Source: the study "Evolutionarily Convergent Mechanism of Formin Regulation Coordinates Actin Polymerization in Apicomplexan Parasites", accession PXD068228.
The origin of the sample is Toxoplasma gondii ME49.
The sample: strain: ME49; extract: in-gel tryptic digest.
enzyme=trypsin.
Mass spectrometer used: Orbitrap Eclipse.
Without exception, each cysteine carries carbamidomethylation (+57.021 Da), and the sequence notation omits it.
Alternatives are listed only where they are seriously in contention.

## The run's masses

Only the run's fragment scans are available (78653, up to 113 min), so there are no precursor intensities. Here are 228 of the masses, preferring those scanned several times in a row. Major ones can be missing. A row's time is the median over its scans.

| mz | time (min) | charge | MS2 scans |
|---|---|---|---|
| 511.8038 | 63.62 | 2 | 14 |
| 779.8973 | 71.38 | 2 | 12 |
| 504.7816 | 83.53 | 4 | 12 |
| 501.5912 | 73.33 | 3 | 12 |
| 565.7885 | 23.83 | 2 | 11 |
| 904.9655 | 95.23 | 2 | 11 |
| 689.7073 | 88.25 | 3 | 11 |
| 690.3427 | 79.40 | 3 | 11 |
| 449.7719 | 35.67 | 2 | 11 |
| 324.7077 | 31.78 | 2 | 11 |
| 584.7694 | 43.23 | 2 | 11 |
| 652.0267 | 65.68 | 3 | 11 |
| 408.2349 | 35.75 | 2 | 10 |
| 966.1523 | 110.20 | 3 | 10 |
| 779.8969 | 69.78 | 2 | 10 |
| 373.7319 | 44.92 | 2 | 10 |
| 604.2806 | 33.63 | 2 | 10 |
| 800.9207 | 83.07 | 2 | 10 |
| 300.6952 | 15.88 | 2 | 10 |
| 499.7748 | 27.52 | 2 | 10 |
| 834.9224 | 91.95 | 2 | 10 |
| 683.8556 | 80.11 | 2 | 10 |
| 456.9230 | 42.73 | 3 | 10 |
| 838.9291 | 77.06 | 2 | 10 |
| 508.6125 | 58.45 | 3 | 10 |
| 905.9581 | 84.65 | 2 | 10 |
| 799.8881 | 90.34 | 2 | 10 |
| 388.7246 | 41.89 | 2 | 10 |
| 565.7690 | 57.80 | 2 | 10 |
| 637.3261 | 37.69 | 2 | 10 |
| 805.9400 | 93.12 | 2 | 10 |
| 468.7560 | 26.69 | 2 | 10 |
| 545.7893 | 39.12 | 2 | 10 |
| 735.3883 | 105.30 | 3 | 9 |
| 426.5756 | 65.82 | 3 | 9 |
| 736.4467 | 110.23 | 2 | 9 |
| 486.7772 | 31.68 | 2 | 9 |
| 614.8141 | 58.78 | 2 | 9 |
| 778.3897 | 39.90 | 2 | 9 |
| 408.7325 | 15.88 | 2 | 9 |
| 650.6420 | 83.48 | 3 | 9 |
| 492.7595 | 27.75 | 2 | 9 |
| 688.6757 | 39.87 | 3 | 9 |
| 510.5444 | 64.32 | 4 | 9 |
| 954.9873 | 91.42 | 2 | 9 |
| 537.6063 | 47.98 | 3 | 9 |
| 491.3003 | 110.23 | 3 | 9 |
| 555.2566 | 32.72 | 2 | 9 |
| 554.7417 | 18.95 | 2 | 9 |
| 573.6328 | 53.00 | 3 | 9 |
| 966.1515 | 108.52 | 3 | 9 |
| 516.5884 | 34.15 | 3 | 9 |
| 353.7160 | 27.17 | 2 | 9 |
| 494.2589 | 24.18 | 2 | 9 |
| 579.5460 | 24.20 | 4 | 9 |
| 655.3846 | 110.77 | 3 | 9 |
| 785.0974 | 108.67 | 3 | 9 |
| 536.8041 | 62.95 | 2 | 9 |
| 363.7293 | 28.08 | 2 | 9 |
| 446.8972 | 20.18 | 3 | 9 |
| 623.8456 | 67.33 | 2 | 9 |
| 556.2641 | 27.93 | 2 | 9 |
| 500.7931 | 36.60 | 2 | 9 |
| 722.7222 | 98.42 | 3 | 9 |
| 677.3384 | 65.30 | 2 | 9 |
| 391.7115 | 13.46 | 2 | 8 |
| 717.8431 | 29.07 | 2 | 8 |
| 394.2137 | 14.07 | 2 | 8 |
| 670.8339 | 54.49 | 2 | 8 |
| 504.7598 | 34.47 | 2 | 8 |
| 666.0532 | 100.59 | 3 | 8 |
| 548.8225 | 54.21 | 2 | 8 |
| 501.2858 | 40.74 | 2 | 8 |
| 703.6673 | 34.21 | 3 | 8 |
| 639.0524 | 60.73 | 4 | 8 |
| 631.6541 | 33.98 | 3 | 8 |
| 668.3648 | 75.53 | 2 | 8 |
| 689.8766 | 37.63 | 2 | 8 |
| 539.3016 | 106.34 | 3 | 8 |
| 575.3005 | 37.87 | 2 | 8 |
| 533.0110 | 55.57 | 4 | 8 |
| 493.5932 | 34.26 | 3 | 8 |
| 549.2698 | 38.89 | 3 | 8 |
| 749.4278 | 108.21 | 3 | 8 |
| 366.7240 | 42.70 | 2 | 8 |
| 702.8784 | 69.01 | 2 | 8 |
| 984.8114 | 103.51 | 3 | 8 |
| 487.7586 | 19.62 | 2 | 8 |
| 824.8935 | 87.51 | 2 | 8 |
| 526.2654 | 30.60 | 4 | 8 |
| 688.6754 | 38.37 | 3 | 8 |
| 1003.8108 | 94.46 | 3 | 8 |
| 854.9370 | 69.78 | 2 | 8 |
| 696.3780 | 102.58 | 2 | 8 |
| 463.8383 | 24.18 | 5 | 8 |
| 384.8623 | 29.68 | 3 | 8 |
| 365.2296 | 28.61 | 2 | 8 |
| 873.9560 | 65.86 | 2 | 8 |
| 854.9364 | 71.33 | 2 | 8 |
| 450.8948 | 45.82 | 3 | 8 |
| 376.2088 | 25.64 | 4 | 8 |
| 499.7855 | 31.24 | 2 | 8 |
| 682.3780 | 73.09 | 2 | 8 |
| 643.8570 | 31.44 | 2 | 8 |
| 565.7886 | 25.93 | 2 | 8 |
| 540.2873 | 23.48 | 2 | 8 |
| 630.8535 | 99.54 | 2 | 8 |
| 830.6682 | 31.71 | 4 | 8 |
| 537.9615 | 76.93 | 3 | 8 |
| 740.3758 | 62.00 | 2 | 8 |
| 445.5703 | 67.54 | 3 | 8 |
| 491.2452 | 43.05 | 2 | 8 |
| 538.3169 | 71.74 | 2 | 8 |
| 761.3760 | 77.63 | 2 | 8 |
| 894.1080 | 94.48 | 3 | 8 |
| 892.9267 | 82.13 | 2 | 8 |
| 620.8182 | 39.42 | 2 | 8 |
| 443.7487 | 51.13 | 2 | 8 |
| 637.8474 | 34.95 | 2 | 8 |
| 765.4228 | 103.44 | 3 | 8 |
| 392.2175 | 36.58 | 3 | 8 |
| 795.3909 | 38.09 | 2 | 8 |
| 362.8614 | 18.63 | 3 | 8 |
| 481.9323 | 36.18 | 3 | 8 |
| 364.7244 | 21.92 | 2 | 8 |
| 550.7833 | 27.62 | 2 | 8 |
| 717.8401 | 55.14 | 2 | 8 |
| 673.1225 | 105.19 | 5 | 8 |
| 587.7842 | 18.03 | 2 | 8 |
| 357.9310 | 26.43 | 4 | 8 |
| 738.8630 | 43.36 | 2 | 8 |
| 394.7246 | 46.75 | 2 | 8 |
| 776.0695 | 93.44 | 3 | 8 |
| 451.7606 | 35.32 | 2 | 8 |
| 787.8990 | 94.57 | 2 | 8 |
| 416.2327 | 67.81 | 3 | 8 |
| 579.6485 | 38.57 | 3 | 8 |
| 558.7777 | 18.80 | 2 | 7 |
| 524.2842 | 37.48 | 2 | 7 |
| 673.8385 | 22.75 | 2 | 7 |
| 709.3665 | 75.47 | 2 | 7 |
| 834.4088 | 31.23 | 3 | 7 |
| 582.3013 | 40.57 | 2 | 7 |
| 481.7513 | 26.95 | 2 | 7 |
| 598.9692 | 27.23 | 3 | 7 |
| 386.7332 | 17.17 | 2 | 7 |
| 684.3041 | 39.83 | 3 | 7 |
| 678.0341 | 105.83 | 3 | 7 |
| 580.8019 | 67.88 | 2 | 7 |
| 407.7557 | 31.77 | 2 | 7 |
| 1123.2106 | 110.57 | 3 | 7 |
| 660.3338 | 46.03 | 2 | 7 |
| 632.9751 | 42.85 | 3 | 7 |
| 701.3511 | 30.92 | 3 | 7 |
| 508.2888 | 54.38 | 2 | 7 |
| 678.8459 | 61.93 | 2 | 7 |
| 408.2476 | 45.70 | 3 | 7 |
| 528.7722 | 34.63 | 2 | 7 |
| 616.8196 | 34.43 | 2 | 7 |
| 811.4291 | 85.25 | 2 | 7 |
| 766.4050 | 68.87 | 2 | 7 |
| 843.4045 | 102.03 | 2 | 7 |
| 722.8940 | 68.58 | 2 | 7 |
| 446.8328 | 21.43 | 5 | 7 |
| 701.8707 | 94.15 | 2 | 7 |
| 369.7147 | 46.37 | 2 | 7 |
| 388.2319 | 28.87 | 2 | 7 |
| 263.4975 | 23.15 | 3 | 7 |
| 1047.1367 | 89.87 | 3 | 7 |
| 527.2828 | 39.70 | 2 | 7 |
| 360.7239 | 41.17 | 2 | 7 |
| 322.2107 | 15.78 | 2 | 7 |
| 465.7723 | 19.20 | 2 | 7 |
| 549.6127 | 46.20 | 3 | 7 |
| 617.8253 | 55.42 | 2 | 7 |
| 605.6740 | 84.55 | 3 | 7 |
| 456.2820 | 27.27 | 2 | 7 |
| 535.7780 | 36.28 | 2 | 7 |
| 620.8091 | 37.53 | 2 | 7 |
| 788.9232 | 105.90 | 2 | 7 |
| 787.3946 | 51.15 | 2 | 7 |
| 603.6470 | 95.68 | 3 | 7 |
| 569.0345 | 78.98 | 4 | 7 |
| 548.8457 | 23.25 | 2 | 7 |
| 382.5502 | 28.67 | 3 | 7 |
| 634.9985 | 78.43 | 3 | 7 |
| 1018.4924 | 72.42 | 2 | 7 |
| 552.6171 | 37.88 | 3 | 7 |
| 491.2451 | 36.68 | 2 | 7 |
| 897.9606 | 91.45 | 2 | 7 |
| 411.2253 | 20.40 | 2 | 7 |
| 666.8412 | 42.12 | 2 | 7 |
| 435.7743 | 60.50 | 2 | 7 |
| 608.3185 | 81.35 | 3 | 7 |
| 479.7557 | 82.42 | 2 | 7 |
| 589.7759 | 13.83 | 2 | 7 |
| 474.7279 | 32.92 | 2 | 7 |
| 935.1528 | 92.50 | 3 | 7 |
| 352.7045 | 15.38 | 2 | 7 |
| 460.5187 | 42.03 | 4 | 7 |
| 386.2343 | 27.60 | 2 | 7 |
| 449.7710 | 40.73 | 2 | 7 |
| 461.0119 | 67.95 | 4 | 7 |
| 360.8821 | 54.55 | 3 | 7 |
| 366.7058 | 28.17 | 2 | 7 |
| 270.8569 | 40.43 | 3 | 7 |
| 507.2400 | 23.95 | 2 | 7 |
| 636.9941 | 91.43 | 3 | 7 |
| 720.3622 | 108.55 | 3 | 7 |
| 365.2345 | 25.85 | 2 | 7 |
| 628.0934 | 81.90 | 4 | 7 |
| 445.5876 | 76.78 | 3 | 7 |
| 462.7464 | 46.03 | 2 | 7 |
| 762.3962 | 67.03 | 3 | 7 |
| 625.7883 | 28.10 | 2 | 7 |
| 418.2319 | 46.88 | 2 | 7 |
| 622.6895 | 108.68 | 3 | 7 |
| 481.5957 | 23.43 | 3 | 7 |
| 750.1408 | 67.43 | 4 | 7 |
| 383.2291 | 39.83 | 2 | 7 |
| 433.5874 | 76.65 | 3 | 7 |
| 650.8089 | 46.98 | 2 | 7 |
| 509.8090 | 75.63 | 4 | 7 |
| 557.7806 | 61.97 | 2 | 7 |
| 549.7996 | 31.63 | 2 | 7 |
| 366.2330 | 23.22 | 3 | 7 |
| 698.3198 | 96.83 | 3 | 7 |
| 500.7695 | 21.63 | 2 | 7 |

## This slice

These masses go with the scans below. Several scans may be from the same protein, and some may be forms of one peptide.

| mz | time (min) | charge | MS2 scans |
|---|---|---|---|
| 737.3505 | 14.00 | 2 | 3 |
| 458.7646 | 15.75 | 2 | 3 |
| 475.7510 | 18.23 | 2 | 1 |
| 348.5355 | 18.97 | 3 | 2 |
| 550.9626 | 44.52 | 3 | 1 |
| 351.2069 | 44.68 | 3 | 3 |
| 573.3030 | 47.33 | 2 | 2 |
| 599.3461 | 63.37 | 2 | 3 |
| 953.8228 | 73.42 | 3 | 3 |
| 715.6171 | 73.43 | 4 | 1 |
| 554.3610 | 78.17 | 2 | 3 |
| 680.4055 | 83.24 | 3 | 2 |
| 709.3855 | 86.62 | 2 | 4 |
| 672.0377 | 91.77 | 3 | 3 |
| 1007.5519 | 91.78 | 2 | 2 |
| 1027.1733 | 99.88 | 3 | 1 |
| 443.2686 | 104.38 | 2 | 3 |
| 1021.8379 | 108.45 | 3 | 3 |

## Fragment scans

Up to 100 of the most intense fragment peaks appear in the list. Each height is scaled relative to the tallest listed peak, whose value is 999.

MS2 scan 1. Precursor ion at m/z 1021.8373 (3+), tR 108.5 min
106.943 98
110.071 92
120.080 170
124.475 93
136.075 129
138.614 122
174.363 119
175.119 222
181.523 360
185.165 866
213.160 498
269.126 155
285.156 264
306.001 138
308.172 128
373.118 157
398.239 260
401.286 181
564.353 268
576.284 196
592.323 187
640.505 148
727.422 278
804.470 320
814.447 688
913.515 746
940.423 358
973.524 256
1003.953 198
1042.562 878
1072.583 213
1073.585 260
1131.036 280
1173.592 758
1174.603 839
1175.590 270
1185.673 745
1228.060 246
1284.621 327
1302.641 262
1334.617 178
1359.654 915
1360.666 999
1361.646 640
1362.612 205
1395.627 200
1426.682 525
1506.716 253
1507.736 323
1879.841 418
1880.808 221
Peptide: LVGQVLGHPGNLPDCFGEMEVSYYLLR [0.99]
From: protein-synthesizing GTPase (TGME49_235970, A0A125YRD3)
Ions assigned:
m/z 175.119: y(1)
m/z 401.286: y(3)
m/z 564.353: y(4)
m/z 727.422: y(5)
m/z 814.447: y(6)
m/z 913.515: y(7)
m/z 1042.562: y(8)
m/z 1173.592: y(9)
m/z 1302.641: y(10)
m/z 1359.654: y(11)
m/z 1506.716: y(12)
m/z 213.160: b(2)
m/z 398.239: b(4)
m/z 804.470: b(8)
m/z 1072.583: b(11)
m/z 1185.673: b(12)
m/z 1284.621: y(10)-H2O
m/z 185.165: a(2)
m/z 269.126: int PGN
m/z 285.156: int VGQ
m/z 308.172: int LGH
m/z 373.118: int PDC
m/z 110.071: Imm-H
m/z 120.080: Imm-F
m/z 136.075: Imm-Y
m/z 1073.585: b(11) M+1
m/z 1174.603: y(9) M+1
m/z 1360.666: y(11) M+1

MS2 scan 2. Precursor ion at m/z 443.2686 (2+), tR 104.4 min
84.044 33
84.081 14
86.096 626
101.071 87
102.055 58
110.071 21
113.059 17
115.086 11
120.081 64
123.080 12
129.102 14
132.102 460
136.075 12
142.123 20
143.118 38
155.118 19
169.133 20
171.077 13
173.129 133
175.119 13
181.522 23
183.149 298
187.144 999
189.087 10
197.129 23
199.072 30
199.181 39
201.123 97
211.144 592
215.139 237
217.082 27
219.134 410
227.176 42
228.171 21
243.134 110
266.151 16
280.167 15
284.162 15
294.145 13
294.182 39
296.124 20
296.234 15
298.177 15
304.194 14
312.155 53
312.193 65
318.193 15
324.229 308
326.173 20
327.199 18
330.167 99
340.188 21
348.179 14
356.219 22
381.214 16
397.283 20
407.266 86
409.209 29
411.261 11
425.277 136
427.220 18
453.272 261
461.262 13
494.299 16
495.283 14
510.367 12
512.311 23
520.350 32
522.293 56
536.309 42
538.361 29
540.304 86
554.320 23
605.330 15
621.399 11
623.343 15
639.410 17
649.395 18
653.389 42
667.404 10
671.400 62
Peptide: TLPLLESL [0.99]
From: protein-synthesizing GTPase (TGME49_235970, A0A125YRD3)
Ions assigned:
m/z 132.102: y(1)
m/z 219.134: y(2)
m/z 348.179: y(3)
m/z 461.262: y(4)
m/z 671.400: y(6)
m/z 215.139: b(2)
m/z 312.193: b(3)
m/z 425.277: b(4)
m/z 538.361: b(5)
m/z 667.404: b(6)
m/z 201.123: y(2)-H2O
m/z 330.167: y(3)-H2O
m/z 653.389: y(6)-H2O
m/z 197.129: b(2)-H2O
m/z 294.182: b(3)-H2O
m/z 407.266: b(4)-H2O
m/z 520.350: b(5)-H2O
m/z 649.395: b(6)-H2O
m/z 187.144: a(2)
m/z 397.283: a(4)
m/z 510.367: a(5)
m/z 639.410: a(6)
m/z 183.149: int LP-CO
m/z 189.087: int ES-CO
m/z 199.072: int ES-H2O
m/z 199.181: int LL-CO
m/z 211.144: int LP
m/z 217.082: int ES
m/z 227.176: int LL
m/z 243.134: int LE
m/z 324.229: int LPL
m/z 356.219: int LLE
m/z 453.272: int PLLE
m/z 540.304: int PLLES
m/z 84.044: Imm-E-H2O
m/z 86.096: Imm-L/I
m/z 102.055: Imm-E

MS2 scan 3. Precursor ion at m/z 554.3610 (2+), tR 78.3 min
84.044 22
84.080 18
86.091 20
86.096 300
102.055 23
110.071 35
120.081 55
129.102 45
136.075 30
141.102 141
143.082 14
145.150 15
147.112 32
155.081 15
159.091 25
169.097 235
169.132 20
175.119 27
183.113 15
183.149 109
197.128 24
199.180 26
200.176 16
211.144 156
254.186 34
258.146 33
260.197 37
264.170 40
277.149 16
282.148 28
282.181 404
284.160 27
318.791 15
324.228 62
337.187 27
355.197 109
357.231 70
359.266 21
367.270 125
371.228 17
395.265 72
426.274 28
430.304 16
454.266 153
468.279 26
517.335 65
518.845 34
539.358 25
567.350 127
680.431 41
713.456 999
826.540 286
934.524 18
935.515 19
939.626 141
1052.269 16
Peptide: APIIPVSAVLK [0.99]
From: protein-synthesizing GTPase (TGME49_235970, A0A125YRD3)
Ions assigned:
m/z 147.112: y(1)
m/z 260.197: y(2)
m/z 359.266: y(3)
m/z 430.304: y(4)
m/z 517.335: y(5)
m/z 713.456: y(7)
m/z 357.231: y(7)++
m/z 826.540: y(8)
m/z 939.626: y(9)
m/z 518.845: y(10)++
m/z 169.097: b(2)
m/z 282.181: b(3)
m/z 395.265: b(4)
m/z 129.102: y(1)-H2O
m/z 264.170: b(3)-H2O
m/z 141.102: a(2)
m/z 254.186: a(3)
m/z 367.270: a(4)
m/z 169.132: int PV-CO
m/z 183.149: int PI-CO
m/z 197.128: int PV
m/z 211.144: int PI
m/z 258.146: int VSA
m/z 284.160: int PVS
m/z 324.228: int PII
m/z 355.197: int PVSA
m/z 371.228: int SAVL
m/z 454.266: int PVSAV
m/z 567.350: int PVSAVL
m/z 84.080: Imm-K-NH3
m/z 86.096: Imm-L/I

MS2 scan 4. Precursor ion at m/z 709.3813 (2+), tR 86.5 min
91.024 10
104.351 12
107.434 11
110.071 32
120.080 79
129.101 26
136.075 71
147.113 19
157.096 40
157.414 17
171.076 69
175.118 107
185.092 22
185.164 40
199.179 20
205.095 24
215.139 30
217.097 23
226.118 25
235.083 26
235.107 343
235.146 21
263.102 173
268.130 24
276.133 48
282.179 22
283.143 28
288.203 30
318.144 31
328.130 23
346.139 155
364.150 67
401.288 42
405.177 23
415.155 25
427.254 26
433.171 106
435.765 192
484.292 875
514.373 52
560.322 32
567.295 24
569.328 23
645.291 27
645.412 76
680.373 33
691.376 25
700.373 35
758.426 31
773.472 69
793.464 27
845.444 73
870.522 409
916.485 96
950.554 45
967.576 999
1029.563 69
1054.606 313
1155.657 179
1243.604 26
Peptide: DFTSPPQMIIIR [0.99]
From: protein-synthesizing GTPase (TGME49_235970, A0A125YRD3)
Ions assigned:
m/z 175.118: y(1)
m/z 288.203: y(2)
m/z 401.288: y(3)
m/z 514.373: y(4)
m/z 645.412: y(5)
m/z 773.472: y(6)
m/z 870.522: y(7)
m/z 435.765: y(7)++
m/z 967.576: y(8)
m/z 484.292: y(8)++
m/z 1054.606: y(9)
m/z 1155.657: y(10)
m/z 263.102: b(2)
m/z 364.150: b(3)
m/z 645.291: b(6)
m/z 427.254: y(7)-NH3++
m/z 950.554: y(8)-NH3
m/z 569.328: y(10)-H2O++
m/z 346.139: b(3)-H2O
m/z 433.171: b(4)-H2O
m/z 235.107: a(2)
m/z 700.373: p-H2O++
m/z 157.096: int SP-CO
m/z 185.092: int SP
m/z 226.118: int PQ
m/z 567.295: int PPQMI
m/z 120.080: Imm-F

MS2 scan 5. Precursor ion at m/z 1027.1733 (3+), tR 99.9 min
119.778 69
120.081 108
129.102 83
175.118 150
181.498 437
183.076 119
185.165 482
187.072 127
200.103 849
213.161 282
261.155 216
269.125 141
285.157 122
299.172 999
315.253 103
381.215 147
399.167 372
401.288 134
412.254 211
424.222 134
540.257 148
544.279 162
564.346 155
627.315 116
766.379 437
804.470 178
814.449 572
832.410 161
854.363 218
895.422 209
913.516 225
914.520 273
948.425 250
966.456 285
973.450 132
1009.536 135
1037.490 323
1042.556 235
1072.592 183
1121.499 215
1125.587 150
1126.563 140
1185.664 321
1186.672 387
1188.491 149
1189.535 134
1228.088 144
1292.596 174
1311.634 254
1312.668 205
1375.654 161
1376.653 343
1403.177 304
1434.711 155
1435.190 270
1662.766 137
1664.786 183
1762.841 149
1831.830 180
Compared with scan 1, this peptide measures about 16.01 Da heavier. The peaks in common include that scan's b(11), b(12), y(1), y(3), y(4), y(6), y(7) and y(8). Moved by the same mass: that scan's y(11) to 1375.654.
Peptide: LVGQVLGHPGNLPDCFGEM(+15.99)EVSYYLLR [0.90]
From: protein-synthesizing GTPase (TGME49_235970, A0A125YRD3)
Ions assigned:
m/z 175.118: y(1)
m/z 401.288: y(3)
m/z 564.346: y(4)
m/z 814.449: y(6)
m/z 913.516: y(7)
m/z 1042.556: y(8)
m/z 1375.654: y(11)
m/z 213.161: b(2)
m/z 804.470: b(8)
m/z 1072.592: b(11)
m/z 1185.664: b(12)
m/z 1125.587: y(9)-CH4SO
m/z 381.215: b(4)-NH3
m/z 185.165: a(2)
m/z 269.125: int PGN
m/z 285.157: int VGQ
m/z 120.081: Imm-F
m/z 1186.672: b(12) M+1
Probably mixed in: AQVLPPSGVEGDDFGEGDDDQTITPWDVQAAEGGIDYNK/4 at m/z 1027.21, with b(2) 200.103, y(2) 261.155, b(3) 299.172, b(4) 412.254, y(3) 424.222, y(9) 966.456, y(10) 1037.490, y(15) 1662.766

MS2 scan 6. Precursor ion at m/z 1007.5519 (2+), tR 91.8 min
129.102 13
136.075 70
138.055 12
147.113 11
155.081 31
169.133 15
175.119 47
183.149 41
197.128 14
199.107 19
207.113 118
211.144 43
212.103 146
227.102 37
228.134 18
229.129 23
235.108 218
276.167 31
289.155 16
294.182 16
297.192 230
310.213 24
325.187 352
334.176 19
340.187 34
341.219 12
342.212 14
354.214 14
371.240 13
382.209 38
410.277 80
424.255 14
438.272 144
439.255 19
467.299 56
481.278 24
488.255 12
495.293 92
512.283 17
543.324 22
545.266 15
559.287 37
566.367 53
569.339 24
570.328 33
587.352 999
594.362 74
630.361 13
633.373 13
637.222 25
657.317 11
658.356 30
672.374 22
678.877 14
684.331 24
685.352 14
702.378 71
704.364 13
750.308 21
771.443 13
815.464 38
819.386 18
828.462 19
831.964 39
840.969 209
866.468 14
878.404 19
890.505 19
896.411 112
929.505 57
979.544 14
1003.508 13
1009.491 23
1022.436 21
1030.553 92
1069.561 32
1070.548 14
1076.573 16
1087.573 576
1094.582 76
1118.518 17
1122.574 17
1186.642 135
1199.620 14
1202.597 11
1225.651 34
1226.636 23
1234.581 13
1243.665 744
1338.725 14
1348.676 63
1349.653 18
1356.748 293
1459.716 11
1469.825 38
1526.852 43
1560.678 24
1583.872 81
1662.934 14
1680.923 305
Peptide: YAVPGGLIGVGTNIDPTLTR [0.99]
From: protein-synthesizing GTPase (TGME49_235970, A0A125YRD3)
Ions assigned:
m/z 175.119: y(1)
m/z 276.167: y(2)
m/z 587.352: y(5)
m/z 702.378: y(6)
m/z 815.464: y(7)
m/z 929.505: y(8)
m/z 1030.553: y(9)
m/z 1087.573: y(10)
m/z 1186.642: y(11)
m/z 1243.665: y(12)
m/z 1356.748: y(13)
m/z 678.877: y(13)++
m/z 1469.825: y(14)
m/z 1526.852: y(15)
m/z 1583.872: y(16)
m/z 1680.923: y(17)
m/z 840.969: y(17)++
m/z 890.505: y(18)++
m/z 235.108: b(2)
m/z 334.176: b(3)
m/z 488.255: b(5)
m/z 545.266: b(6)
m/z 658.356: b(7)
m/z 771.443: b(8)
m/z 828.462: b(9)
m/z 371.240: y(3)-H2O
m/z 569.339: y(5)-H2O
m/z 570.328: y(5)-NH3
m/z 685.352: y(6)-NH3
m/z 1069.561: y(10)-H2O
m/z 1070.548: y(10)-NH3
m/z 1225.651: y(12)-H2O
m/z 1226.636: y(12)-NH3
m/z 831.964: y(17)-H2O++
m/z 207.113: a(2)
m/z 630.361: a(7)
m/z 155.081: int PG
m/z 169.133: int VP-CO
m/z 197.128: int VP
m/z 199.107: int PT
m/z 212.103: int PGG
m/z 228.134: int NI
m/z 325.187: int AVPG
m/z 341.219: int GGLI
m/z 438.272: int PGGLI
m/z 495.293: int PGGLIG
m/z 136.075: Imm-Y

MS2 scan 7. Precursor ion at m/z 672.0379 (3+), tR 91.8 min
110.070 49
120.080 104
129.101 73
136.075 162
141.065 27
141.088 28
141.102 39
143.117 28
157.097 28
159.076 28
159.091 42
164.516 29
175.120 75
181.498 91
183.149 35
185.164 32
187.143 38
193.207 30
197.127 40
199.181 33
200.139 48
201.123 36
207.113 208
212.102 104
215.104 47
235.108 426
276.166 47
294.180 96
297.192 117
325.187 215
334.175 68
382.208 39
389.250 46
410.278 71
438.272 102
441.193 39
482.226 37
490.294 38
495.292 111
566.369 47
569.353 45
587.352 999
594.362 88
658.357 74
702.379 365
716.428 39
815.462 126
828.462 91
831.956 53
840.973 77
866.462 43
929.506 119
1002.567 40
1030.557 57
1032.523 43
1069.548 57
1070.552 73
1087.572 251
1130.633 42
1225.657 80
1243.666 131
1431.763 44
The same neutral mass as scan 6, in a different charge state and at about the same time. The peaks in common include scan 6's y(5), y(6), y(7), y(8), y(9), y(10), y(12) and y(17)++.
Peptide: YAVPGGLIGVGTNIDPTLTR [0.99]
From: protein-synthesizing GTPase (TGME49_235970, A0A125YRD3)
Ions assigned:
m/z 175.120: y(1)
m/z 276.166: y(2)
m/z 389.250: y(3)
m/z 490.294: y(4)
m/z 587.352: y(5)
m/z 294.180: y(5)++
m/z 702.379: y(6)
m/z 815.462: y(7)
m/z 929.506: y(8)
m/z 1030.557: y(9)
m/z 1087.572: y(10)
m/z 1243.666: y(12)
m/z 840.973: y(17)++
m/z 235.108: b(2)
m/z 334.175: b(3)
m/z 658.357: b(7)
m/z 828.462: b(9)
m/z 1070.552: y(10)-NH3
m/z 1225.657: y(12)-H2O
m/z 831.956: y(17)-H2O++
m/z 207.113: a(2)
m/z 129.101: int GV-CO
m/z 141.065: int GT-H2O
m/z 157.097: int GV
m/z 159.076: int GT
m/z 197.127: int VP
m/z 212.102: int PGG
m/z 325.187: int AVPG
m/z 438.272: int PGGLI
m/z 495.292: int PGGLIG
m/z 136.075: Imm-Y

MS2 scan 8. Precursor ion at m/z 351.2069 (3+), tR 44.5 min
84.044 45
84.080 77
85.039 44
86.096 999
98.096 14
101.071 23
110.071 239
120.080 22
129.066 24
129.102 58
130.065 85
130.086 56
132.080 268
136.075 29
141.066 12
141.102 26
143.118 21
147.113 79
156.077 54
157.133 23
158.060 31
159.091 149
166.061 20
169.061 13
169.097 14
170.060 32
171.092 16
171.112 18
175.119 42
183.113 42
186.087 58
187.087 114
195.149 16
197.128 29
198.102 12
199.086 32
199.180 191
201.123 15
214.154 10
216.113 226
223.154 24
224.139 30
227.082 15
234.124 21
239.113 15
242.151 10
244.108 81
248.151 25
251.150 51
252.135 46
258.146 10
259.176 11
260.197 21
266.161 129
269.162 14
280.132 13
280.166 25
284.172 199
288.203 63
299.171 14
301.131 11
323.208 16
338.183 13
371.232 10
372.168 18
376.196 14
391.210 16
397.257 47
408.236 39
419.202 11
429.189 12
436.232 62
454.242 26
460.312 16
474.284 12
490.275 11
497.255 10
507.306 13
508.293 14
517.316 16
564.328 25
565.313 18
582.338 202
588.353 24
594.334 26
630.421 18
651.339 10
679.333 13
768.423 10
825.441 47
Peptide: LIGWGQIHK [0.99]
From: protein-synthesizing GTPase (TGME49_235970, A0A125YRD3)
Ions assigned:
m/z 147.113: y(1)
m/z 284.172: y(2)
m/z 397.257: y(3)
m/z 582.338: y(5)
m/z 768.423: y(6)
m/z 825.441: y(7)
m/z 129.102: y(1)-H2O
m/z 130.086: y(1)-NH3
m/z 266.161: y(2)-H2O
m/z 507.306: y(4)-H2O
m/z 508.293: y(4)-NH3
m/z 565.313: y(5)-NH3
m/z 376.196: y(6)-NH3++
m/z 199.180: a(2)
m/z 143.118: int IG-CO
m/z 171.112: int IG
m/z 186.087: int GQ
m/z 214.154: int QI-CO
m/z 216.113: int GW-CO
m/z 223.154: int IH-CO
m/z 242.151: int QI
m/z 244.108: int GW
m/z 251.150: int IH
m/z 299.171: int GQI
m/z 301.131: int GWG
m/z 372.168: int WGQ
m/z 429.189: int GWGQ
m/z 436.232: int GQIH
m/z 84.044: Imm-Q-NH3
m/z 84.080: Imm-K-NH3
m/z 86.096: Imm-L/I
m/z 101.071: Imm-Q
m/z 110.071: Imm-H
m/z 159.091: Imm-W

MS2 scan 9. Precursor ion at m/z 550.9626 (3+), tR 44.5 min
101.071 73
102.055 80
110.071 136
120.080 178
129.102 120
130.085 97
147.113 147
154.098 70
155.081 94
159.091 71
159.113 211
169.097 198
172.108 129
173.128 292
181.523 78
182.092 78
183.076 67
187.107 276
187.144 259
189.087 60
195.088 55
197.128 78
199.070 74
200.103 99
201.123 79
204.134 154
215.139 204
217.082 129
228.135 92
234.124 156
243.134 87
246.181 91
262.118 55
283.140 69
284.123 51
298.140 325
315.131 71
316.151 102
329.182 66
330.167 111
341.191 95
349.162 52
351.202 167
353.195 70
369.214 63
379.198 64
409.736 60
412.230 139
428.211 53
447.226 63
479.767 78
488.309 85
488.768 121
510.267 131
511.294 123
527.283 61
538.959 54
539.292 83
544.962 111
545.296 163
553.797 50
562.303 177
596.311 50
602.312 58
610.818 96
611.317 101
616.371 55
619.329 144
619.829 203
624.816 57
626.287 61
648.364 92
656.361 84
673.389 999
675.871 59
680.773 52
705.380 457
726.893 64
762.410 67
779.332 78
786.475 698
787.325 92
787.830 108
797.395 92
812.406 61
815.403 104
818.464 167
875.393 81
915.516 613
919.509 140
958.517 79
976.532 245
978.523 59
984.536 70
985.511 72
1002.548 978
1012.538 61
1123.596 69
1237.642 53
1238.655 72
Peptide: QATINFGTIGHVAHGK [0.99]
From: protein-synthesizing GTPase (TGME49_235970, A0A125YRD3)
Ions assigned:
m/z 147.113: y(1)
m/z 204.134: y(2)
m/z 341.191: y(3)
m/z 412.230: y(4)
m/z 511.294: y(5)
m/z 648.364: y(6)
m/z 705.380: y(7)
m/z 353.195: y(7)++
m/z 818.464: y(8)
m/z 409.736: y(8)++
m/z 919.509: y(9)
m/z 976.532: y(10)
m/z 488.768: y(10)++
m/z 1123.596: y(11)
m/z 562.303: y(11)++
m/z 1237.642: y(12)
m/z 619.329: y(12)++
m/z 675.871: y(13)++
m/z 200.103: b(2)
m/z 129.102: y(1)-H2O
m/z 130.085: y(1)-NH3
m/z 187.107: y(2)-NH3
m/z 958.517: y(10)-H2O
m/z 479.767: y(10)-H2O++
m/z 553.797: y(11)-NH3++
m/z 610.818: y(12)-NH3++
m/z 182.092: b(2)-H2O
m/z 183.076: b(2)-NH3
m/z 283.140: b(3)-H2O
m/z 284.123: b(3)-NH3
m/z 510.267: b(5)-H2O
m/z 815.403: b(8)-H2O
m/z 985.511: b(10)-H2O
m/z 611.317: b(12)-H2O++
m/z 101.071: a(1)
m/z 172.108: a(2)
m/z 544.962: p-H2O+++
m/z 329.182: int TIN
m/z 110.071: Imm-H
m/z 120.080: Imm-F
m/z 545.296: p-H2O+++ M+1
m/z 619.829: y(12)++ M+1
m/z 1238.655: y(12) M+1
Probably mixed in: VSELGQELVK/2 at m/z 551.31, with y(2) 246.181, b(3) 316.151, y(4) 488.309, y(6) 673.389, y(7) 786.475, y(8) 915.516, y(9) 1002.548

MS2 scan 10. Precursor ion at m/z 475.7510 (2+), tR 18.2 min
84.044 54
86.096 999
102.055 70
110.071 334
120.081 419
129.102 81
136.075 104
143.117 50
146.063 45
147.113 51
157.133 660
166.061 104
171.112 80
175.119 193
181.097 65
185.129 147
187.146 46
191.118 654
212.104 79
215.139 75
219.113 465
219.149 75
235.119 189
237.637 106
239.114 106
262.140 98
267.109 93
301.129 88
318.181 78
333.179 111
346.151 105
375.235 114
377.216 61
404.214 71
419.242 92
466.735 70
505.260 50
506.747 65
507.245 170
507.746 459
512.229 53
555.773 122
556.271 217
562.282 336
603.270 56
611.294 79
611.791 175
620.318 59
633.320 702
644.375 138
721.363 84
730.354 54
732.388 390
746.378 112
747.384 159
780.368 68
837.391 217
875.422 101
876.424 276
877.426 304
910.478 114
Peptide: AFVAGTAADK [0.99]
From: protein-synthesizing GTPase (TGME49_235970, A0A125YRD3)
Ions assigned:
m/z 147.113: y(1)
m/z 262.140: y(2)
m/z 333.179: y(3)
m/z 404.214: y(4)
m/z 505.260: y(5)
m/z 562.282: y(6)
m/z 633.320: y(7)
m/z 732.388: y(8)
m/z 219.113: b(2)
m/z 318.181: b(3)
m/z 129.102: y(1)-H2O
m/z 191.118: a(2)
m/z 120.081: Imm-F

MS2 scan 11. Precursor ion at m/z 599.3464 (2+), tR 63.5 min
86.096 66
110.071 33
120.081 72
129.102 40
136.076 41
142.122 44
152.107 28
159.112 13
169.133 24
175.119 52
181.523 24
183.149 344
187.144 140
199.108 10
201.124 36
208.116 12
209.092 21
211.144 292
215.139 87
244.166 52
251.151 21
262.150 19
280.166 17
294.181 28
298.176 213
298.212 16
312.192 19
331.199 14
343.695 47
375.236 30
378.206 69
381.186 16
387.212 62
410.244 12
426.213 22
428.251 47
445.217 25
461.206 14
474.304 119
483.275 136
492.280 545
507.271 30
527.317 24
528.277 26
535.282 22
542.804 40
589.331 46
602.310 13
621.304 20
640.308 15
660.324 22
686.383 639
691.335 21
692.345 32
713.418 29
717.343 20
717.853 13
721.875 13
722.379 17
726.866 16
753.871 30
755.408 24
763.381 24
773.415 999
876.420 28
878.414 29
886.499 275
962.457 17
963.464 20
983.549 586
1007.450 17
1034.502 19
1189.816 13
Peptide: LTPLSPDVISR [0.99]
From: protein-synthesizing GTPase (TGME49_235970, A0A125YRD3)
Ions assigned:
m/z 175.119: y(1)
m/z 262.150: y(2)
m/z 375.236: y(3)
m/z 474.304: y(4)
m/z 589.331: y(5)
m/z 686.383: y(6)
m/z 343.695: y(6)++
m/z 773.415: y(7)
m/z 387.212: y(7)++
m/z 886.499: y(8)
m/z 983.549: y(9)
m/z 492.280: y(9)++
m/z 542.804: y(10)++
m/z 215.139: b(2)
m/z 312.192: b(3)
m/z 755.408: y(7)-H2O
m/z 378.206: y(7)-H2O++
m/z 483.275: y(9)-H2O++
m/z 294.181: b(3)-H2O
m/z 187.144: a(2)
m/z 183.149: int PL-CO
m/z 199.108: int TP
m/z 201.124: int LS
m/z 211.144: int PL
m/z 280.166: int PLS-H2O
m/z 298.176: int PLS
m/z 86.096: Imm-L/I

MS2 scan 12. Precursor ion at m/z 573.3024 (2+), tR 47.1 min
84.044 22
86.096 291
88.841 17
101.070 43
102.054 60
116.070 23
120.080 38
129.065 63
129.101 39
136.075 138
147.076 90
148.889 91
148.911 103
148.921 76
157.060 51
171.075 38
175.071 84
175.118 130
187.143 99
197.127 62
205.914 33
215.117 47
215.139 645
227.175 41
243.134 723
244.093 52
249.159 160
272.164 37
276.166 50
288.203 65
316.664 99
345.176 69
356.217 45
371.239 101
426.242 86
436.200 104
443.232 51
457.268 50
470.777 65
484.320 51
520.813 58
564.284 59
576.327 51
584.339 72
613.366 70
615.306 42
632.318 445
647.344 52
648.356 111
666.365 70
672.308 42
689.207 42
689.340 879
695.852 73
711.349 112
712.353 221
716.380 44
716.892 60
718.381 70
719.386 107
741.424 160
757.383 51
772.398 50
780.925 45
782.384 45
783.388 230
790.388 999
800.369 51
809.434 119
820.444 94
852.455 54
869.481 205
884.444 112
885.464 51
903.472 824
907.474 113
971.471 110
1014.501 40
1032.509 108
Peptide: LELTGPVCTR [0.99]
From: protein-synthesizing GTPase (TGME49_235970, A0A125YRD3)
Ions assigned:
m/z 175.118: y(1)
m/z 276.166: y(2)
m/z 436.200: y(3)
m/z 632.318: y(5)
m/z 316.664: y(5)++
m/z 689.340: y(6)
m/z 345.176: y(6)++
m/z 790.388: y(7)
m/z 903.472: y(8)
m/z 1032.509: y(9)
m/z 243.134: b(2)
m/z 356.217: b(3)
m/z 457.268: b(4)
m/z 971.471: b(9)
m/z 672.308: y(6)-NH3
m/z 885.464: y(8)-H2O
m/z 443.232: y(8)-H2O++
m/z 1014.501: y(9)-H2O
m/z 215.139: a(2)
m/z 197.127: int PV
m/z 84.044: Imm-E-H2O
m/z 86.096: Imm-L/I
m/z 102.054: Imm-E

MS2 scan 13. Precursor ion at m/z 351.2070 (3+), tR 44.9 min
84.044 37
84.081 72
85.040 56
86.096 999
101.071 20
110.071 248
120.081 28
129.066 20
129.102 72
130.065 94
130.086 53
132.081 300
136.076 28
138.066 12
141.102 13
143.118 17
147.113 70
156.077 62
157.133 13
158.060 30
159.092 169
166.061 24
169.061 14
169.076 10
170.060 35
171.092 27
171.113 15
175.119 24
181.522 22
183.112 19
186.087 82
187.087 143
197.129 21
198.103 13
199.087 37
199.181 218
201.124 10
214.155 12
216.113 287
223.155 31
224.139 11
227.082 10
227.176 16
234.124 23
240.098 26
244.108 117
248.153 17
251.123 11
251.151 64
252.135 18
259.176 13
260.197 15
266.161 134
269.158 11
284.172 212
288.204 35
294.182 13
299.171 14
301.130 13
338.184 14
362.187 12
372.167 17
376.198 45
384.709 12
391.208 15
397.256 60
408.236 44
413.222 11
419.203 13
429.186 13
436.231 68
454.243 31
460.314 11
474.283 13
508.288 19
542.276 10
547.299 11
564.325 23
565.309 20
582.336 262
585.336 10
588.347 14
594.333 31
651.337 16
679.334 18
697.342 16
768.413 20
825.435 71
Same precursor as scan 8 and at about the same time. The peaks in common include that scan's y(1), y(2), y(3), y(5), y(6) and y(7).
Peptide: LIGWGQIHK [0.99]
From: protein-synthesizing GTPase (TGME49_235970, A0A125YRD3)
Ions assigned:
m/z 147.113: y(1)
m/z 284.172: y(2)
m/z 397.256: y(3)
m/z 582.336: y(5)
m/z 768.413: y(6)
m/z 384.709: y(6)++
m/z 825.435: y(7)
m/z 413.222: y(7)++
m/z 227.176: b(2)
m/z 129.102: y(1)-H2O
m/z 130.086: y(1)-NH3
m/z 266.161: y(2)-H2O
m/z 508.288: y(4)-NH3
m/z 565.309: y(5)-NH3
m/z 376.198: y(6)-NH3++
m/z 199.181: a(2)
m/z 143.118: int IG-CO
m/z 171.113: int IG
m/z 186.087: int GQ
m/z 216.113: int GW-CO
m/z 223.155: int IH-CO
m/z 244.108: int GW
m/z 251.151: int IH
m/z 299.171: int GQI
m/z 301.130: int GWG
m/z 372.167: int WGQ
m/z 429.186: int GWGQ
m/z 436.231: int GQIH
m/z 84.044: Imm-Q-NH3
m/z 84.081: Imm-K-NH3
m/z 86.096: Imm-L/I
m/z 101.071: Imm-Q
m/z 110.071: Imm-H
m/z 159.092: Imm-W

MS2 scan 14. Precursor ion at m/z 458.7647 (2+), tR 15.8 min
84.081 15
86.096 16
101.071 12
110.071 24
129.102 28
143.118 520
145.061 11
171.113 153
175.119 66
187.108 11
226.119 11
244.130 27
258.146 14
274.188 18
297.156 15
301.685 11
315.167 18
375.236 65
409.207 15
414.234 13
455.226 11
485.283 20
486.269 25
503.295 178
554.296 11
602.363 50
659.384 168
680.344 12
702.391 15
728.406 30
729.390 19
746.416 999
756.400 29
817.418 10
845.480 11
Peptide: AVSGVQTVR [0.99]
From: protein-synthesizing GTPase (TGME49_235970, A0A125YRD3)
Ions assigned:
m/z 175.119: y(1)
m/z 274.188: y(2)
m/z 375.236: y(3)
m/z 503.295: y(4)
m/z 602.363: y(5)
m/z 301.685: y(5)++
m/z 659.384: y(6)
m/z 746.416: y(7)
m/z 845.480: y(8)
m/z 171.113: b(2)
m/z 258.146: b(3)
m/z 315.167: b(4)
m/z 414.234: b(5)
m/z 485.283: y(4)-H2O
m/z 486.269: y(4)-NH3
m/z 728.406: y(7)-H2O
m/z 729.390: y(7)-NH3
m/z 297.156: b(4)-H2O
m/z 143.118: a(2)
m/z 145.061: int SG
m/z 187.108: int VS
m/z 226.119: int VSG-H2O
m/z 244.130: int VSG
m/z 101.071: Imm-Q

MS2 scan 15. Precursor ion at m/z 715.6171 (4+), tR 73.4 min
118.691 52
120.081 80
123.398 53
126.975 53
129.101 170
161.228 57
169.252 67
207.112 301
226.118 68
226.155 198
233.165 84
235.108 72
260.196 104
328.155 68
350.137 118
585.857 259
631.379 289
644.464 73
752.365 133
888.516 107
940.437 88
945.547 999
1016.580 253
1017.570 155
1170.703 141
Peptide: SFDVNKPGEEATNLQGGVAGGSISQGVLK [0.90]
From: protein-synthesizing GTPase (TGME49_235970, A0A125YRD3)
Ions assigned:
m/z 260.196: y(2)
m/z 631.379: y(6)
m/z 888.516: y(9)
m/z 945.547: y(10)
m/z 1016.580: y(11)
m/z 235.108: b(2)
m/z 350.137: b(3)
m/z 129.101: y(1)-H2O
m/z 207.112: a(2)
m/z 226.155: int KP
m/z 120.081: Imm-F

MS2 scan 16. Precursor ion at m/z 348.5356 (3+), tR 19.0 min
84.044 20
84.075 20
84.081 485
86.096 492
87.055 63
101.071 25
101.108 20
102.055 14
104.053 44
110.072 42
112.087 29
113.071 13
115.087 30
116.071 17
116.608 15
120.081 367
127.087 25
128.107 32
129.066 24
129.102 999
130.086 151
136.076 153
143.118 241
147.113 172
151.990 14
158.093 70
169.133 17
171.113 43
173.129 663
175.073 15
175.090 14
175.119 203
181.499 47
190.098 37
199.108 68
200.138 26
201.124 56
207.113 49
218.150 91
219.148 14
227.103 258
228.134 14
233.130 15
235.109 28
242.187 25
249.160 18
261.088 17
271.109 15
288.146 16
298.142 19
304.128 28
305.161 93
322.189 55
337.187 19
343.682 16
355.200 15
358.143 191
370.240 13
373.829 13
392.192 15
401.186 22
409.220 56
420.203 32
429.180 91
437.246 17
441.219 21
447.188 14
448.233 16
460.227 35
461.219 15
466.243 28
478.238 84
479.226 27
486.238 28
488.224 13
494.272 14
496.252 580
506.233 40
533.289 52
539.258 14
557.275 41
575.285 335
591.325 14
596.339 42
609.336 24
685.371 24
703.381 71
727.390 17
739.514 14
Peptide: VAGLKPEMAK [0.99]
From: protein-synthesizing GTPase (TGME49_235970, A0A125YRD3)
Ions assigned:
m/z 147.113: y(1)
m/z 218.150: y(2)
m/z 478.238: y(4)
m/z 575.285: y(5)
m/z 288.146: y(5)++
m/z 703.381: y(6)
m/z 437.246: y(8)++
m/z 171.113: b(2)
m/z 228.134: b(3)
m/z 129.102: y(1)-H2O
m/z 130.086: y(1)-NH3
m/z 201.124: y(2)-NH3
m/z 460.227: y(4)-H2O
m/z 557.275: y(5)-H2O
m/z 685.371: y(6)-H2O
m/z 343.682: y(6)-NH3++
m/z 143.118: a(2)
m/z 200.138: a(3)
m/z 337.187: int KPE-H2O
m/z 355.200: int KPE
m/z 358.143: int PEM
m/z 429.180: int PEMA
m/z 486.238: int KPEM
m/z 84.044: Imm-E-H2O
m/z 84.081: Imm-K-NH3
m/z 86.096: Imm-L/I
m/z 101.108: Imm-K
m/z 102.055: Imm-E
m/z 104.053: Imm-M

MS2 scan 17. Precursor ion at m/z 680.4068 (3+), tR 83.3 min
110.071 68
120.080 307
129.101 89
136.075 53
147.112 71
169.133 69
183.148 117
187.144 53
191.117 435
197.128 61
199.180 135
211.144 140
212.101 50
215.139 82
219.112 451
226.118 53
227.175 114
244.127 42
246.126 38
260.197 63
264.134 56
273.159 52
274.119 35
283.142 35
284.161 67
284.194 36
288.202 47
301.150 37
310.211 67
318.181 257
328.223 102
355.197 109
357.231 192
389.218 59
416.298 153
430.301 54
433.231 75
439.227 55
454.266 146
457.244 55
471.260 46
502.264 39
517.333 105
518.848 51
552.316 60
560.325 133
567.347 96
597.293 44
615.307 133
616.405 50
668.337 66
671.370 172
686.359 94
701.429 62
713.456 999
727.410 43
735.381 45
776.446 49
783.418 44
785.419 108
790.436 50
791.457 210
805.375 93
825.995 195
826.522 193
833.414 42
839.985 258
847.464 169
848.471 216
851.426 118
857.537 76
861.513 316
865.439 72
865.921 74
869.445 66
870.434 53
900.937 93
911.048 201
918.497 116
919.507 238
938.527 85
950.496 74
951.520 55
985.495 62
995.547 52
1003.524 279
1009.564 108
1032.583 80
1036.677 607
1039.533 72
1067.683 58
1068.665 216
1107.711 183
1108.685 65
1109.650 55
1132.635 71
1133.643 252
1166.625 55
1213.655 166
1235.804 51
Against scan 3, the neutral mass is about 931.49 Da heavier. Recurring here: scan 3's y(1), y(2), y(4), y(5), y(7), y(7)++ and y(10)++. Moved by the same mass: that scan's b(3) to 1213.655 (b(13) here).
Peptide: AFVAGTAADKAPIIPVSAVLK [0.90]
From: protein-synthesizing GTPase (TGME49_235970, A0A125YRD3)
Ions assigned:
m/z 147.112: y(1)
m/z 260.197: y(2)
m/z 430.301: y(4)
m/z 517.333: y(5)
m/z 616.405: y(6)
m/z 713.456: y(7)
m/z 357.231: y(7)++
m/z 1036.677: y(10)
m/z 518.848: y(10)++
m/z 1107.711: y(11)
m/z 1235.804: y(12)
m/z 825.995: y(17)++
m/z 861.513: y(18)++
m/z 911.048: y(19)++
m/z 219.112: b(2)
m/z 318.181: b(3)
m/z 389.218: b(4)
m/z 1003.524: b(11)
m/z 502.264: b(11)++
m/z 1213.655: b(13)
m/z 129.101: y(1)-H2O
m/z 938.527: b(20)-NH3++
m/z 191.117: a(2)
m/z 169.133: int PV-CO
m/z 183.148: int PI-CO
m/z 197.128: int PV
m/z 199.180: int II-CO
m/z 211.144: int PI
m/z 227.175: int II
m/z 244.127: int DK
m/z 284.161: int PVS
m/z 301.150: int AGTA
m/z 310.211: int IPV
m/z 355.197: int PVSA
m/z 454.266: int PVSAV
m/z 567.347: int PVSAVL
m/z 120.080: Imm-F

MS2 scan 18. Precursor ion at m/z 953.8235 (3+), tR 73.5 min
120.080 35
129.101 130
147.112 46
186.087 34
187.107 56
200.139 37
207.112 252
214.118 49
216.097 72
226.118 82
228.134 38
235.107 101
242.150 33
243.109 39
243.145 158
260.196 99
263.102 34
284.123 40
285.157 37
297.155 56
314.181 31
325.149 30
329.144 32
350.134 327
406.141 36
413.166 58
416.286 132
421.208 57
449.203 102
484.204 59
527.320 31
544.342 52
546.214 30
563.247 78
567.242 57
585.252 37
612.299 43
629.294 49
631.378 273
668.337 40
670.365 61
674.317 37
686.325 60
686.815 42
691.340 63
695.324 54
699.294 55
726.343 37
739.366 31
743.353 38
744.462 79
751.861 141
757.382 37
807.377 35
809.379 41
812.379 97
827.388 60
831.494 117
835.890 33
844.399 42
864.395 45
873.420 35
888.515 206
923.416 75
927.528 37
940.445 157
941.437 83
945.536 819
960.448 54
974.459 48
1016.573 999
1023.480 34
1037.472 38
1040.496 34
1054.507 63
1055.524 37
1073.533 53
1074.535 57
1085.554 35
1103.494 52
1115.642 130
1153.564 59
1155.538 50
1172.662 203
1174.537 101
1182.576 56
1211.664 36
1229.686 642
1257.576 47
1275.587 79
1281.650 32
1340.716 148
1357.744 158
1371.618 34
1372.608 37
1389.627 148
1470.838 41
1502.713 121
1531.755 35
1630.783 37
Same neutral mass as scan 15, at another charge and at about the same time. Shared peaks include scan 15's b(2), b(3), y(2), y(6), y(9), y(10) and y(11).
Peptide: SFDVNKPGEEATNLQGGVAGGSISQGVLK [0.99]
From: protein-synthesizing GTPase (TGME49_235970, A0A125YRD3)
Ions assigned:
m/z 147.112: y(1)
m/z 260.196: y(2)
m/z 416.286: y(4)
m/z 544.342: y(5)
m/z 631.378: y(6)
m/z 744.462: y(7)
m/z 831.494: y(8)
m/z 888.515: y(9)
m/z 945.536: y(10)
m/z 1016.573: y(11)
m/z 1115.642: y(12)
m/z 1172.662: y(13)
m/z 1229.686: y(14)
m/z 1357.744: y(15)
m/z 1470.838: y(16)
m/z 235.107: b(2)
m/z 350.134: b(3)
m/z 449.203: b(4)
m/z 563.247: b(5)
m/z 691.340: b(6)
m/z 974.459: b(9)
m/z 1103.494: b(10)
m/z 1174.537: b(11)
m/z 1275.587: b(12)
m/z 1389.627: b(13)
m/z 695.324: b(13)++
m/z 1502.713: b(14)
m/z 751.861: b(14)++
m/z 1630.783: b(15)
m/z 844.399: b(16)++
m/z 129.101: y(1)-H2O
m/z 527.320: y(5)-NH3
m/z 927.528: y(10)-H2O
m/z 1211.664: y(14)-H2O
m/z 1340.716: y(15)-NH3
m/z 670.365: y(15)-H2O++
m/z 546.214: b(5)-NH3
m/z 674.317: b(6)-NH3
m/z 1257.576: b(12)-H2O
m/z 629.294: b(12)-H2O++
m/z 1371.618: b(13)-H2O
m/z 1372.608: b(13)-NH3
m/z 743.353: b(14)-NH3++
m/z 807.377: b(15)-NH3++
m/z 835.890: b(16)-NH3++
m/z 864.395: b(17)-NH3++
m/z 207.112: a(2)
m/z 421.208: a(4)
m/z 186.087: int QG
m/z 200.139: int NL-CO
m/z 214.118: int VN
m/z 216.097: int TN
m/z 228.134: int NL
m/z 242.150: int LQ
m/z 243.109: int QGG
m/z 243.145: int NK
m/z 263.102: int FD
m/z 284.123: int PGE
m/z 285.157: int QGV
m/z 329.144: int DVN
m/z 413.166: int PGEE
m/z 484.204: int PGEEA
m/z 585.252: int PGEEAT
m/z 120.080: Imm-F

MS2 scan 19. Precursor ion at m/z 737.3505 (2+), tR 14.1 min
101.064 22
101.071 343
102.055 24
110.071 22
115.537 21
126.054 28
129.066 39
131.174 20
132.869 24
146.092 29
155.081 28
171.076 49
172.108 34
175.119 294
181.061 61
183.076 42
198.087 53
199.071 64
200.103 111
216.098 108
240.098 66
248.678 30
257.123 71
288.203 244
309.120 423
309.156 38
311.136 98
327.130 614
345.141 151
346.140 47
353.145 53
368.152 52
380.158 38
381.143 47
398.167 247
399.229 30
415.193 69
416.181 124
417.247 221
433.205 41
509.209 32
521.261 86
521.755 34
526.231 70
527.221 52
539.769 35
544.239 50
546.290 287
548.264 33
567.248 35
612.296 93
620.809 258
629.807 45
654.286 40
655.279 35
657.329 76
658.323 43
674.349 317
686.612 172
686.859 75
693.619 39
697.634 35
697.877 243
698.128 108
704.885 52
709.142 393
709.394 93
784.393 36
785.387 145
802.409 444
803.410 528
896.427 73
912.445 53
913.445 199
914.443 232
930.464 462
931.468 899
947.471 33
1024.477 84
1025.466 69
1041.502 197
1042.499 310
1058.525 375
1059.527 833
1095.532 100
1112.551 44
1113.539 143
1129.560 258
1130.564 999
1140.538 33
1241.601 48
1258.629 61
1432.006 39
Peptide: ESQAQQQQEEIR [0.99]
From: protein-synthesizing GTPase (TGME49_235970, A0A125YRD3)
Ions assigned:
m/z 175.119: y(1)
m/z 288.203: y(2)
m/z 417.247: y(3)
m/z 546.290: y(4)
m/z 674.349: y(5)
m/z 802.409: y(6)
m/z 930.464: y(7)
m/z 1058.525: y(8)
m/z 1129.560: y(9)
m/z 345.141: b(3)
m/z 416.181: b(4)
m/z 544.239: b(5)
m/z 657.329: y(5)-NH3
m/z 784.393: y(6)-H2O
m/z 785.387: y(6)-NH3
m/z 912.445: y(7)-H2O
m/z 913.445: y(7)-NH3
m/z 1041.502: y(8)-NH3
m/z 199.071: b(2)-H2O
m/z 327.130: b(3)-H2O
m/z 398.167: b(4)-H2O
m/z 526.231: b(5)-H2O
m/z 654.286: b(6)-H2O
m/z 102.055: a(1)
m/z 415.193: int SQAQ
m/z 101.071: Imm-Q

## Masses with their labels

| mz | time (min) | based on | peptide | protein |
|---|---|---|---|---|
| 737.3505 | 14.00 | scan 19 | ESQAQQQQEEIR | protein-synthesizing GTPase (A0A125YRD3) |
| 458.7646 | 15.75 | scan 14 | AVSGVQTVR | protein-synthesizing GTPase (A0A125YRD3) |
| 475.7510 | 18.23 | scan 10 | AFVAGTAADK | protein-synthesizing GTPase (A0A125YRD3) |
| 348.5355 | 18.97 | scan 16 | VAGLKPEMAK | protein-synthesizing GTPase (A0A125YRD3) |
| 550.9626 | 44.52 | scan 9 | QATINFGTIGHVAHGK | protein-synthesizing GTPase (A0A125YRD3) |
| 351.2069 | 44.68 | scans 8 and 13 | LIGWGQIHK | protein-synthesizing GTPase (A0A125YRD3) |
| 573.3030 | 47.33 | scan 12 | LELTGPVCTR | protein-synthesizing GTPase (A0A125YRD3) |
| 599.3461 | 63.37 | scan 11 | LTPLSPDVISR | protein-synthesizing GTPase (A0A125YRD3) |
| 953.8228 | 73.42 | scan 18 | SFDVNKPGEEATNLQGGVAGGSISQGVLK | protein-synthesizing GTPase (A0A125YRD3) |
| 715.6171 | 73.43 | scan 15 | SFDVNKPGEEATNLQGGVAGGSISQGVLK | protein-synthesizing GTPase (A0A125YRD3) |
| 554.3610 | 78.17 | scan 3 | APIIPVSAVLK | protein-synthesizing GTPase (A0A125YRD3) |
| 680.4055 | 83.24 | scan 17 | AFVAGTAADKAPIIPVSAVLK | protein-synthesizing GTPase (A0A125YRD3) |
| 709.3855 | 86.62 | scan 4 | DFTSPPQMIIIR | protein-synthesizing GTPase (A0A125YRD3) |
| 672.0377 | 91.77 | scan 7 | YAVPGGLIGVGTNIDPTLTR | protein-synthesizing GTPase (A0A125YRD3) |
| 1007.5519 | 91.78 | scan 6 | YAVPGGLIGVGTNIDPTLTR | protein-synthesizing GTPase (A0A125YRD3) |
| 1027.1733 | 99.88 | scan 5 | LVGQVLGHPGNLPDCFGEM(+15.99)EVSYYLLR | protein-synthesizing GTPase (A0A125YRD3) |
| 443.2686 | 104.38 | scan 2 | TLPLLESL | protein-synthesizing GTPase (A0A125YRD3) |
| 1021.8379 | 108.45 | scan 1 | LVGQVLGHPGNLPDCFGEMEVSYYLLR | protein-synthesizing GTPase (A0A125YRD3) |

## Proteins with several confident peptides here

- Scans 1, 2, 3, 4, 5, 6, 7, 8, 9, 10, 11, 12, 13, 14, 15, 16, 17, 18 and 19: 15 peptides of protein-synthesizing GTPase (TGME49_235970, A0A125YRD3). These scans cover residues 22-48, 54-62, 191-223, 243-283, 324-343, 347-373, 411-430, 447-455 and 458-465 of its 465 residues.